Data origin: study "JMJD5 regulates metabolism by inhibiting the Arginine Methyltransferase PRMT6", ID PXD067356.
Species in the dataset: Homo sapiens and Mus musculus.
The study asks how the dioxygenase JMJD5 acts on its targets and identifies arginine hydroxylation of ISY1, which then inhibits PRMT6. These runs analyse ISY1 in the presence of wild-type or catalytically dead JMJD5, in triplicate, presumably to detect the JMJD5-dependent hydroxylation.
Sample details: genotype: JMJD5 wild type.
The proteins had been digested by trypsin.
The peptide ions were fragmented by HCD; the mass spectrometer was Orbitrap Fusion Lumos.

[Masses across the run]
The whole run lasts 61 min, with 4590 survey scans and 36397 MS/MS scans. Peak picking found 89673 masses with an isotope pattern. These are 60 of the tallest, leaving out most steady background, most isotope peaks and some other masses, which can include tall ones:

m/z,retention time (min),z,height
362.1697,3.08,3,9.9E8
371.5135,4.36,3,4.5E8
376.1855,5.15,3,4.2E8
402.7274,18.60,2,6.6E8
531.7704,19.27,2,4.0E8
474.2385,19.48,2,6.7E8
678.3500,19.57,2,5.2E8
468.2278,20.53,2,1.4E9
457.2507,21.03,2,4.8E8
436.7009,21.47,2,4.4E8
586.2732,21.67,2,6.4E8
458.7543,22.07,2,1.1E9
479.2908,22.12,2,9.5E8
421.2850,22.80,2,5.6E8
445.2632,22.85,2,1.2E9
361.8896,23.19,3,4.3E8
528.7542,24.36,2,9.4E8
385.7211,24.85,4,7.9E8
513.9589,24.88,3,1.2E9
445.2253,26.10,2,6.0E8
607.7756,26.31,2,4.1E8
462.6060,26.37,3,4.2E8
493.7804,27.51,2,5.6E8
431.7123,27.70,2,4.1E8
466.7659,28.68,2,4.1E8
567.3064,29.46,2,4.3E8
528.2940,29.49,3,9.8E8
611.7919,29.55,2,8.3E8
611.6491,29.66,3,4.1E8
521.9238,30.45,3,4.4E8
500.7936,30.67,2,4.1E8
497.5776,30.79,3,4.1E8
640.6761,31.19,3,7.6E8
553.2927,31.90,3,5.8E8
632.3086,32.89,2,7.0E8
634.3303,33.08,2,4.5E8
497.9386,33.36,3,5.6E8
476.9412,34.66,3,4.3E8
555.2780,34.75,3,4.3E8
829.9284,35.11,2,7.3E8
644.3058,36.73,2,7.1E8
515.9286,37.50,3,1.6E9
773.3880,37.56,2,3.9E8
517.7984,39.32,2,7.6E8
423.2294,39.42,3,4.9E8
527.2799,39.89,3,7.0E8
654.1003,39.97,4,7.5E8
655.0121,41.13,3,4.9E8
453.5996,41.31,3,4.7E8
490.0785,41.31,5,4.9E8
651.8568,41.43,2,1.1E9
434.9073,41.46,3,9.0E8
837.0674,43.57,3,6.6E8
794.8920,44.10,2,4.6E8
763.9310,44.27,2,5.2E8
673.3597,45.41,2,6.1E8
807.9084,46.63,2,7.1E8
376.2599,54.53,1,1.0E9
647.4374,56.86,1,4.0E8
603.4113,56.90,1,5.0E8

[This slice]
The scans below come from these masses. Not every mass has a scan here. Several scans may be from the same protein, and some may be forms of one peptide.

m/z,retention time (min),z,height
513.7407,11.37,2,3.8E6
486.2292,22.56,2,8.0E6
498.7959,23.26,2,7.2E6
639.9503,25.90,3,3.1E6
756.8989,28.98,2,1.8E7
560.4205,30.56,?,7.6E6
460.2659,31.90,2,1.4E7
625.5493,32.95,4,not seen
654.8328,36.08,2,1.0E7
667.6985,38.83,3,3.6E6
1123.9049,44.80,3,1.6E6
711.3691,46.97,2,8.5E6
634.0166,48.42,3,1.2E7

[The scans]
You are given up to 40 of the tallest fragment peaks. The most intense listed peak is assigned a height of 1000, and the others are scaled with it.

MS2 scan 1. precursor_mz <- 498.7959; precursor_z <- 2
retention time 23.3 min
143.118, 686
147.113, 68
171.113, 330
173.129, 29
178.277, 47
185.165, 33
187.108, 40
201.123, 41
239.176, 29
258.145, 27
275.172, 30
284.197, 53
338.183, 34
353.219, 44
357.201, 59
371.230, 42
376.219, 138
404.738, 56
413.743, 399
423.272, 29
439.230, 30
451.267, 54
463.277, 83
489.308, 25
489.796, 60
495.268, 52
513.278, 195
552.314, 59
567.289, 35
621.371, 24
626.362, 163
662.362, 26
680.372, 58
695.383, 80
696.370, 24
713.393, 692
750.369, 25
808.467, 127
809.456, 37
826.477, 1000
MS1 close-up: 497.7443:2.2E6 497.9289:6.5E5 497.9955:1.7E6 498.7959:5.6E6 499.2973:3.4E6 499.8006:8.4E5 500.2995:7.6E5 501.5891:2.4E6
Best match: AVLSLHTQK
Confidence: 0.99
Other contenders: none
Source protein: Period circadian protein homolog 1 (PER1, O15534)
Annotated peaks:
143.118, 686 a2
147.113, 68 y1
171.113, 330 b2
173.129, 29 LS-28 internal
178.277, 47 none
185.165, 33 none
187.108, 40 none
201.123, 41 LS internal
239.176, 29 none
258.145, 27 y2-17
275.172, 30 y2
284.197, 53 b3
338.183, 34 SLH internal
353.219, 44 b4-18
357.201, 59 y6^2
371.230, 42 b4
376.219, 138 y3
404.738, 56 y7-18^2
413.743, 399 y7^2
423.272, 29 none
439.230, 30 SLHT internal
451.267, 54 LSLH internal
463.277, 83 y8^2
489.308, 25 none
489.796, 60 precursor-18^2
495.268, 52 y4-18
513.278, 195 y4
552.314, 59 none
567.289, 35 none
621.371, 24 b6
626.362, 163 y5
662.362, 26 none
680.372, 58 none
695.383, 80 y6-18
696.370, 24 y6-17
713.393, 692 y6
750.369, 25 none
808.467, 127 y7-18
809.456, 37 y7-17
826.477, 1000 y7

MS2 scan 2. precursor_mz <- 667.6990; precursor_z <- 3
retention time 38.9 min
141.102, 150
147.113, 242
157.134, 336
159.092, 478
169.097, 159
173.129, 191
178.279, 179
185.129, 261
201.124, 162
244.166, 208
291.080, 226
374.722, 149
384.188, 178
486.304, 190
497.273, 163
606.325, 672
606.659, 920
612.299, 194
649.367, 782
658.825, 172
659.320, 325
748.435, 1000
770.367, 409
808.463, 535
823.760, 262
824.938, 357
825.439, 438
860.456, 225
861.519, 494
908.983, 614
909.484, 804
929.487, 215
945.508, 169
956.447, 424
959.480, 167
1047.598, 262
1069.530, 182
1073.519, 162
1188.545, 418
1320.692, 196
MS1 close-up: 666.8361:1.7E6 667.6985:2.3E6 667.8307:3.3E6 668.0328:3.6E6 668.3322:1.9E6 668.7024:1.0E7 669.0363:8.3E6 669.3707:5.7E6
Best match: IAPASQIDSAWIVYNKPK
Confidence: 0.99
Other contenders: none
Source protein: Anaphase-promoting complex subunit 1 (ANAPC1, Q9H1A4)
Annotated peaks:
141.102, 150 AP-28 internal
147.113, 242 y1
157.134, 336 a2
159.092, 478 W immonium
169.097, 159 AP internal
173.129, 191 none
178.279, 179 none
185.129, 261 b2
201.124, 162 none
244.166, 208 y2
291.080, 226 none
374.722, 149 y6^2
384.188, 178 PASQ internal
486.304, 190 y4
497.273, 163 PASQI internal
606.325, 672 y16^3
606.659, 920 y16^3 iso1
612.299, 194 PASQID internal
649.367, 782 y5
658.825, 172 none
659.320, 325 none
748.435, 1000 y6
770.367, 409 none
808.463, 535 none
823.760, 262 none
824.938, 357 y14^2
825.439, 438 y14^2 iso1
860.456, 225 y15^2
861.519, 494 y7
908.983, 614 y16^2
909.484, 804 y16^2 iso1
929.487, 215 none
945.508, 169 none
956.447, 424 none
959.480, 167 none
1047.598, 262 y8
1069.530, 182 none
1073.519, 162 none
1188.545, 418 none
1320.692, 196 y11

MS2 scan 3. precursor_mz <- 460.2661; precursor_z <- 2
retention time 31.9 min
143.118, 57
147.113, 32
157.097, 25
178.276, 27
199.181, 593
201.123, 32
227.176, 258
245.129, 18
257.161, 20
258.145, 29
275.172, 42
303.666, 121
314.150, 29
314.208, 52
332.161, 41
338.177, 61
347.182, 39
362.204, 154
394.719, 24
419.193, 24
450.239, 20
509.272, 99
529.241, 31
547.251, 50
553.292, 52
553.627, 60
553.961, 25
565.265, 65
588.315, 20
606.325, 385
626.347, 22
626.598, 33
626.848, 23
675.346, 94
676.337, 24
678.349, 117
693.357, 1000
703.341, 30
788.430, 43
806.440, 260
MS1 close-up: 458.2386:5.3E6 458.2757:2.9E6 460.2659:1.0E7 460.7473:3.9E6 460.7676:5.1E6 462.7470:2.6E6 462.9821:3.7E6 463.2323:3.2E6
Best match: ILSPFSQK
Confidence: 0.99
Other contenders: none
Source protein: DmX-like protein 1 (DMXL1, Q9Y485)
Annotated peaks:
143.118, 57 none
147.113, 32 y1
157.097, 25 none
178.276, 27 none
199.181, 593 a2
201.123, 32 LS internal
227.176, 258 b2
245.129, 18 PF internal
257.161, 20 y2-18
258.145, 29 y2-17
275.172, 42 y2
303.666, 121 y5^2
314.150, 29 SPF-18 internal
314.208, 52 b3
332.161, 41 SPF internal
338.177, 61 y6-18^2
347.182, 39 y6^2
362.204, 154 y3
394.719, 24 y7-18^2
419.193, 24 SPFS internal
450.239, 20 none
509.272, 99 y4
529.241, 31 none
547.251, 50 none
553.292, 52 none
553.627, 60 none
553.961, 25 none
565.265, 65 none
588.315, 20 y5-18
606.325, 385 y5
626.347, 22 none
626.598, 33 none
626.848, 23 none
675.346, 94 y6-18
676.337, 24 y6-17
678.349, 117 none
693.357, 1000 y6
703.341, 30 none
788.430, 43 y7-18
806.440, 260 y7

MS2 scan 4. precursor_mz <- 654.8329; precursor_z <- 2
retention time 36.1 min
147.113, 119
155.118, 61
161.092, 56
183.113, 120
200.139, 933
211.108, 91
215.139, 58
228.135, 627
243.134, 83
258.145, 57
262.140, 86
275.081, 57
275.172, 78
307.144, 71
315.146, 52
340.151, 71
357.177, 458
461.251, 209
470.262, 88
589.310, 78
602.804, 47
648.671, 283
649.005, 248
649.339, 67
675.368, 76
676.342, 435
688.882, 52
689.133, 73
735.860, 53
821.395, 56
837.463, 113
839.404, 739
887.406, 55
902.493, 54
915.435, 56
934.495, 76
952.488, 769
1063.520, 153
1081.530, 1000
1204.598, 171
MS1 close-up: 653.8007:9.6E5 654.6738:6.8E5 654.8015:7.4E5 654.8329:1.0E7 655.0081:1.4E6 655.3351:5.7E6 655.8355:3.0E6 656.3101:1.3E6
Best match: NLELYSQWQK
Confidence: 0.99
Other contenders: none
Source protein: DmX-like protein 1 (DMXL1, Q9Y485)
Annotated peaks:
147.113, 119 y1
155.118, 61 none
161.092, 56 none
183.113, 120 none
200.139, 933 a2
211.108, 91 b2-17
215.139, 58 LE-28 internal
228.135, 627 b2
243.134, 83 LE internal
258.145, 57 y2-17
262.140, 86 none
275.081, 57 none
275.172, 78 y2
307.144, 71 none
315.146, 52 QW internal
340.151, 71 b3-17
357.177, 458 b3
461.251, 209 y3
470.262, 88 b4
589.310, 78 y4
602.804, 47 none
648.671, 283 none
649.005, 248 none
649.339, 67 none
675.368, 76 none
676.342, 435 y5
688.882, 52 none
689.133, 73 none
735.860, 53 none
821.395, 56 y6-18
837.463, 113 none
839.404, 739 y6
887.406, 55 none
902.493, 54 none
915.435, 56 none
934.495, 76 none
952.488, 769 y7
1063.520, 153 y8-18
1081.530, 1000 y8
1204.598, 171 none

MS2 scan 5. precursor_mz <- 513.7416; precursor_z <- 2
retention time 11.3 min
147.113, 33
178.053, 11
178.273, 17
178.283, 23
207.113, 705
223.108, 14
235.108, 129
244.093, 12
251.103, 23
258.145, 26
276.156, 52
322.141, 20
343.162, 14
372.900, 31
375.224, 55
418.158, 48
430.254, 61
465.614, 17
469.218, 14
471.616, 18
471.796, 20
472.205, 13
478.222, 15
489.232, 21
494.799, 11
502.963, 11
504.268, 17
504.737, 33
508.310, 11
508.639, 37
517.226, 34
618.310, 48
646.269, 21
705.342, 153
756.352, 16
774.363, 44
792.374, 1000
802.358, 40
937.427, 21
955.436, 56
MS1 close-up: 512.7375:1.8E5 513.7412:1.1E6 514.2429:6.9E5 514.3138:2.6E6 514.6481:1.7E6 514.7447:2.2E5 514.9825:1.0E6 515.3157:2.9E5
Best match: AYSSNEVEK
Confidence: 0.99
Other contenders: none
Source protein: Anaphase-promoting complex subunit 1 (ANAPC1, Q9H1A4)
Annotated peaks:
147.113, 33 y1
178.053, 11 none
178.273, 17 none
178.283, 23 none
207.113, 705 a2
223.108, 14 YS-28 internal
235.108, 129 b2
244.093, 12 NE internal
251.103, 23 YS internal
258.145, 26 y2-18
276.156, 52 y2
322.141, 20 b3
343.162, 14 NEV internal
372.900, 31 none
375.224, 55 y3
418.158, 48 SSNE internal
430.254, 61 none
465.614, 17 none
469.218, 14 y8-18^2
471.616, 18 none
471.796, 20 none
472.205, 13 NEVE internal
478.222, 15 y8^2
489.232, 21 none
494.799, 11 none
502.963, 11 none
504.268, 17 y4
504.737, 33 precursor-18^2
508.310, 11 none
508.639, 37 none
517.226, 34 none
618.310, 48 y5
646.269, 21 none
705.342, 153 y6
756.352, 16 none
774.363, 44 y7-18
792.374, 1000 y7
802.358, 40 none
937.427, 21 y8-18
955.436, 56 y8

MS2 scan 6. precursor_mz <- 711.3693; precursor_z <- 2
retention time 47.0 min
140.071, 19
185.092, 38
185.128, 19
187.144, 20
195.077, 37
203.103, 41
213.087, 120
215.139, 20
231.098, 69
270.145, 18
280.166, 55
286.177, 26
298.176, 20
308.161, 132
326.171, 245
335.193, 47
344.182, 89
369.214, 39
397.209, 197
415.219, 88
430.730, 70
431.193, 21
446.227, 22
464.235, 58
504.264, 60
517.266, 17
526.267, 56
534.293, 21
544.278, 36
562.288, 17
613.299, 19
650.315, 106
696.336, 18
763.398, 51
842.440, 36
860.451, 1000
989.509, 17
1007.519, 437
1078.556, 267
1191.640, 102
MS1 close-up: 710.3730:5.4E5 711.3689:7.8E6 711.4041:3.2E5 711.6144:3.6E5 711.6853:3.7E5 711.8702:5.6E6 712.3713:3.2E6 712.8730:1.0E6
Best match: ETLAFPLWESTK
Confidence: 0.99
Other contenders: none
Source protein: DmX-like protein 1 (DMXL1, Q9Y485)
Annotated peaks:
140.071, 19 none
185.092, 38 none
185.128, 19 LA internal
187.144, 20 TL-28 internal
195.077, 37 none
203.103, 41 a2
213.087, 120 b2-18
215.139, 20 TL internal
231.098, 69 b2
270.145, 18 none
280.166, 55 none
286.177, 26 TLA internal
298.176, 20 none
308.161, 132 none
326.171, 245 b3-18
335.193, 47 y3
344.182, 89 b3
369.214, 39 none
397.209, 197 b4-18
415.219, 88 b4
430.730, 70 y7^2
431.193, 21 none
446.227, 22 y4-18
464.235, 58 y4
504.264, 60 y8^2
517.266, 17 none
526.267, 56 PLWE internal
534.293, 21 a5
544.278, 36 b5-18
562.288, 17 b5
613.299, 19 PLWES internal
650.315, 106 y5
696.336, 18 none
763.398, 51 y6
842.440, 36 y7-18
860.451, 1000 y7
989.509, 17 y8-18
1007.519, 437 y8
1078.556, 267 y9
1191.640, 102 y10

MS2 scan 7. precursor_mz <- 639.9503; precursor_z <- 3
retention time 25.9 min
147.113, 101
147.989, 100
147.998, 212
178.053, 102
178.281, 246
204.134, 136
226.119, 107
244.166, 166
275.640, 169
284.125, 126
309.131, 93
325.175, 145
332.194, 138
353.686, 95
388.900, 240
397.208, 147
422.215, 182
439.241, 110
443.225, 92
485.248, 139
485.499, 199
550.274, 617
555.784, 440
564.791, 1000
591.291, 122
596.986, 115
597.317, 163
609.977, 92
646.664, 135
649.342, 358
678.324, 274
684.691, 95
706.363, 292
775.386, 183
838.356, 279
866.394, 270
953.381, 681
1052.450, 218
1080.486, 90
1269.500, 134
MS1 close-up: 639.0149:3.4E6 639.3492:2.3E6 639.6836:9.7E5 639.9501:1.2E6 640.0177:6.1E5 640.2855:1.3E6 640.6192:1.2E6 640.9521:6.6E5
Best match: HGNIQVGC[Carbamidomethyl]VDC[Carbamidomethyl]SMQQGK
Confidence: 0.99
Other contenders: none
Source protein: DmX-like protein 1 (DMXL1, Q9Y485)
Annotated peaks:
147.113, 101 y1
147.989, 100 none
147.998, 212 none
178.053, 102 none
178.281, 246 none
204.134, 136 y2
226.119, 107 none
244.166, 166 none
275.640, 169 b5^2
284.125, 126 none
309.131, 93 b3
325.175, 145 b6^2
332.194, 138 y3
353.686, 95 b7^2
388.900, 240 none
397.208, 147 none
422.215, 182 b4
439.241, 110 none
443.225, 92 y4-17
485.248, 139 none
485.499, 199 none
550.274, 617 b5
555.784, 440 none
564.791, 1000 none
591.291, 122 y5
596.986, 115 none
597.317, 163 none
609.977, 92 none
646.664, 135 none
649.342, 358 b6
678.324, 274 y6
684.691, 95 none
706.363, 292 b7
775.386, 183 none
838.356, 279 y7
866.394, 270 b8
953.381, 681 y8
1052.450, 218 y9
1080.486, 90 b10
1269.500, 134 y11

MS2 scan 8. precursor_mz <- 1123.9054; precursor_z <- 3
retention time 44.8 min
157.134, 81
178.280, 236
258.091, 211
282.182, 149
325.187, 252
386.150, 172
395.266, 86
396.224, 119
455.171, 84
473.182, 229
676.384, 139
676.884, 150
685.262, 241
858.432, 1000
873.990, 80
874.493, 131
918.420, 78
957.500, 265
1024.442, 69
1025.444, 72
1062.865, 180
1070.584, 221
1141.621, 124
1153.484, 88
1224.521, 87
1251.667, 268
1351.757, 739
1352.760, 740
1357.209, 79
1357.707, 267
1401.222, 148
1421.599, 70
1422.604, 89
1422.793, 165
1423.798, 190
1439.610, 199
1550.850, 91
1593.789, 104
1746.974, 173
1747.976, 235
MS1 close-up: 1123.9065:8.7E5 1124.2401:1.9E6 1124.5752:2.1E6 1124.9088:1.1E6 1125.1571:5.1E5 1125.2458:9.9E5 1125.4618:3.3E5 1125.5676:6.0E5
Best match: ALPC[Carbamidomethyl]QSPDPELEAGSAPVQAPLALVPEEAERK
Confidence: 0.90
Other contenders: none
Source protein: Period circadian protein homolog 1 (PER1, O15534)
Annotated peaks:
157.134, 81 a2
178.280, 236 none
258.091, 211 PC[Carbamidomethyl] internal
282.182, 149 b3
325.187, 252 PVQ internal
386.150, 172 PC[Carbamidomethyl]Q internal
395.266, 86 PLAL internal
396.224, 119 APVQ internal
455.171, 84 none
473.182, 229 PC[Carbamidomethyl]QS internal
676.384, 139 y12^2
676.884, 150 y12^2 iso1
685.262, 241 PC[Carbamidomethyl]QSPD internal
858.432, 1000 y7
873.990, 80 y16^2
874.493, 131 y16^2 iso1
918.420, 78 none
957.500, 265 y8
1024.442, 69 none
1025.444, 72 none
1062.865, 180 none
1070.584, 221 y9
1141.621, 124 y10
1153.484, 88 none
1224.521, 87 none
1251.667, 268 none
1351.757, 739 y12
1352.760, 740 y12 iso1
1357.209, 79 y26^2
1357.707, 267 none
1401.222, 148 none
1421.599, 70 none
1422.604, 89 none
1422.793, 165 y13
1423.798, 190 y13 iso1
1439.610, 199 none
1550.850, 91 y14
1593.789, 104 none
1746.974, 173 y16
1747.976, 235 y16 iso1

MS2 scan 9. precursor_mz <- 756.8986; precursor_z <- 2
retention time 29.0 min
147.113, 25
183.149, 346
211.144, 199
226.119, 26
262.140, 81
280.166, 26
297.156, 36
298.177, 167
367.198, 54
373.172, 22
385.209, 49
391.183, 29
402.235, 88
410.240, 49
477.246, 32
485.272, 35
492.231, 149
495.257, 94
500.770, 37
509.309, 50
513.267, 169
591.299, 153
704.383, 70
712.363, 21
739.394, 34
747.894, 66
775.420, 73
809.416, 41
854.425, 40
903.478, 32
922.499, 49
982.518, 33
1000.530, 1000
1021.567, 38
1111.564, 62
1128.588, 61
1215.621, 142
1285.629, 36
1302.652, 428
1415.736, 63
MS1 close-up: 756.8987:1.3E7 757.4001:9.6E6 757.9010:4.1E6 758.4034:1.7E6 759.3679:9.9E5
Best match: no peptide assigned

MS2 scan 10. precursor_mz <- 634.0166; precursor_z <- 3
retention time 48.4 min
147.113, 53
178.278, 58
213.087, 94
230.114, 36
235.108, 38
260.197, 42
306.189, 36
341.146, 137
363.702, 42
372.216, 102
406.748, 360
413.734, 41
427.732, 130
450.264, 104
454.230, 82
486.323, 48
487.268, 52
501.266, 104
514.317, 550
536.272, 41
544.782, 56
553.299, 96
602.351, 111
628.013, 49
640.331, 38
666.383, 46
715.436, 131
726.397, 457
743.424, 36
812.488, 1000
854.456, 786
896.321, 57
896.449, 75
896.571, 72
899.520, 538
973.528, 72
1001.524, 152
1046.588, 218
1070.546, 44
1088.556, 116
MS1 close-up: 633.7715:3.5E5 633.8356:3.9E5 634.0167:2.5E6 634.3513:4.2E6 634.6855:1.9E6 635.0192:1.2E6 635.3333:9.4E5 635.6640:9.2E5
Best match: MRILPDQFSPLNEVLK
Confidence: 0.99
Other contenders: none
Source protein: DmX-like protein 1 (DMXL1, Q9Y485)
Annotated peaks:
147.113, 53 y1
178.278, 58 none
213.087, 94 PD internal
230.114, 36 none
235.108, 38 FS internal
260.197, 42 y2
306.189, 36 b5^2
341.146, 137 PDQ internal
363.702, 42 b6^2
372.216, 102 none
406.748, 360 y7^2
413.734, 41 none
427.732, 130 b7^2
450.264, 104 y8^2
454.230, 82 LPDQ internal
486.323, 48 a4
487.268, 52 none
501.266, 104 b8^2
514.317, 550 b4
536.272, 41 b9-17^2
544.782, 56 b9^2
553.299, 96 PLNEV internal
602.351, 111 y5
628.013, 49 precursor-18^3
640.331, 38 none
666.383, 46 PLNEVL internal
715.436, 131 y6
726.397, 457 b6
743.424, 36 none
812.488, 1000 y7
854.456, 786 b7
896.321, 57 none
896.449, 75 none
896.571, 72 none
899.520, 538 y8
973.528, 72 a8
1001.524, 152 b8
1046.588, 218 y9
1070.546, 44 b9-18
1088.556, 116 b9

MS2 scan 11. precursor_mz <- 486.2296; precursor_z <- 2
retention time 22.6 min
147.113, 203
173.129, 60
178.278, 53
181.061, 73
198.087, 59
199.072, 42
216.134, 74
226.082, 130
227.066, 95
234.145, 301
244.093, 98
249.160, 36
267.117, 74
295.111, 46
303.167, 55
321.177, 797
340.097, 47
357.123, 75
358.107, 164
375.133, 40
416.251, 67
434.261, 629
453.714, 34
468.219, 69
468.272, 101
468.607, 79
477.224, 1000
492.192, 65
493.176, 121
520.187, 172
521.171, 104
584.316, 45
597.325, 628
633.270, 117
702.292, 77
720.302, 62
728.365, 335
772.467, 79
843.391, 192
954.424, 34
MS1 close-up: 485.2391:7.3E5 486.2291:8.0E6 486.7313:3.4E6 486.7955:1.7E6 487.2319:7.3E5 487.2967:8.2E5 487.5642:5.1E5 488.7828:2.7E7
Best match: QDMYLSSK
Confidence: 0.99
Other contenders: none
Source protein: DmX-like protein 1 (DMXL1, Q9Y485)
Annotated peaks:
147.113, 203 y1
173.129, 60 none
178.278, 53 none
181.061, 73 none
198.087, 59 none
199.072, 42 none
216.134, 74 y2-18
226.082, 130 b2-18
227.066, 95 b2-17
234.145, 301 y2
244.093, 98 b2
249.160, 36 none
267.117, 74 MY-28 internal
295.111, 46 MY internal
303.167, 55 y3-18
321.177, 797 y3
340.097, 47 none
357.123, 75 b3-18
358.107, 164 b3-17
375.133, 40 b3
416.251, 67 y4-18
434.261, 629 y4
453.714, 34 none
468.219, 69 none
468.272, 101 none
468.607, 79 none
477.224, 1000 precursor-18^2
492.192, 65 none
493.176, 121 none
520.187, 172 b4-18
521.171, 104 b4-17
584.316, 45 none
597.325, 628 y5
633.270, 117 b5-18
702.292, 77 none
720.302, 62 b6-18
728.365, 335 y6
772.467, 79 none
843.391, 192 y7
954.424, 34 none

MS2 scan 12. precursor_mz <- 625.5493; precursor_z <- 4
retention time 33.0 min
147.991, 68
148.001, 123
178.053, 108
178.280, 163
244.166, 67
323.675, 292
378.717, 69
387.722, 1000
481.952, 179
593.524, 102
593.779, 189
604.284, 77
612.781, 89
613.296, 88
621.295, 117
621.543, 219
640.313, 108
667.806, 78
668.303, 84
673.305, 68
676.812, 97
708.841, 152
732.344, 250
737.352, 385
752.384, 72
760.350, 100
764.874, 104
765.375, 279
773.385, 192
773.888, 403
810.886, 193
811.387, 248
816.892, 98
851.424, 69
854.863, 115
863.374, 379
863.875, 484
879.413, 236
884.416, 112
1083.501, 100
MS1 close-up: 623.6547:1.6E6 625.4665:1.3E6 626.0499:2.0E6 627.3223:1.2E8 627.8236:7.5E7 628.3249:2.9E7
Best match: NTRMTQFFGHNFEDERWRK
Confidence: 0.90
Other contenders: none
Source protein: DmX-like protein 1 (DMXL1, Q9Y485)
Annotated peaks:
147.991, 68 none
148.001, 123 none
178.053, 108 none
178.280, 163 none
244.166, 67 none
323.675, 292 none
378.717, 69 y5-18^2
387.722, 1000 y5^2
481.952, 179 none
593.524, 102 none
593.779, 189 none
604.284, 77 b5
612.781, 89 none
613.296, 88 none
621.295, 117 precursor-17^4
621.543, 219 precursor-17^4 iso1
640.313, 108 y9^2
667.806, 78 b11^2
668.303, 84 b11^2 iso1
673.305, 68 none
676.812, 97 none
708.841, 152 y10^2
732.344, 250 b6
737.352, 385 y11^2
752.384, 72 none
760.350, 100 none
764.874, 104 none
765.375, 279 none
773.385, 192 none
773.888, 403 none
810.886, 193 y12^2
811.387, 248 y12^2 iso1
816.892, 98 none
851.424, 69 a7
854.863, 115 b14-17^2
863.374, 379 b14^2
863.875, 484 b14^2 iso1
879.413, 236 b7
884.416, 112 y13^2
1083.501, 100 b9

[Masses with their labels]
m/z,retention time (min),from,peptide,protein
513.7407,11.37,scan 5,AYSSNEVEK,ANAPC1
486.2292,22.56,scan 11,QDMYLSSK,DMXL1
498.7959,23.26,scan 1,AVLSLHTQK,PER1
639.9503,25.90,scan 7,HGNIQVGC[Carbamidomethyl]VDC[Carbamidomethyl]SMQQGK,DMXL1
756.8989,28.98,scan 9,not assigned,-
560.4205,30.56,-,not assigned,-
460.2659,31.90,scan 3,ILSPFSQK,DMXL1
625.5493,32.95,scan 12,NTRMTQFFGHNFEDERWRK,DMXL1
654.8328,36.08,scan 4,NLELYSQWQK,DMXL1
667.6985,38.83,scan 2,IAPASQIDSAWIVYNKPK,ANAPC1
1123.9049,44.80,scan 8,ALPC[Carbamidomethyl]QSPDPELEAGSAPVQAPLALVPEEAERK,PER1
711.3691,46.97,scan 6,ETLAFPLWESTK,DMXL1
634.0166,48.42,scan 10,MRILPDQFSPLNEVLK,DMXL1

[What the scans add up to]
- Scans 1 and 8: 2 peptides of Period circadian protein homolog 1 (PER1, O15534). These scans cover residues 587-618 and 781-789 of its 1290 residues.
- Scans 2 and 5: 2 peptides of Anaphase-promoting complex subunit 1 (ANAPC1, Q9H1A4). These scans cover residues 141-149 and 1147-1164 of its 1944 residues.
- Scans 3, 4, 6, 7, 10, 11 and 12: 7 peptides of DmX-like protein 1 (DMXL1, Q9Y485). These scans cover residues 55-71, 94-103, 922-929, 1122-1129, 1179-1190, 1661-1679 and 3005-3020 of its 3027 residues.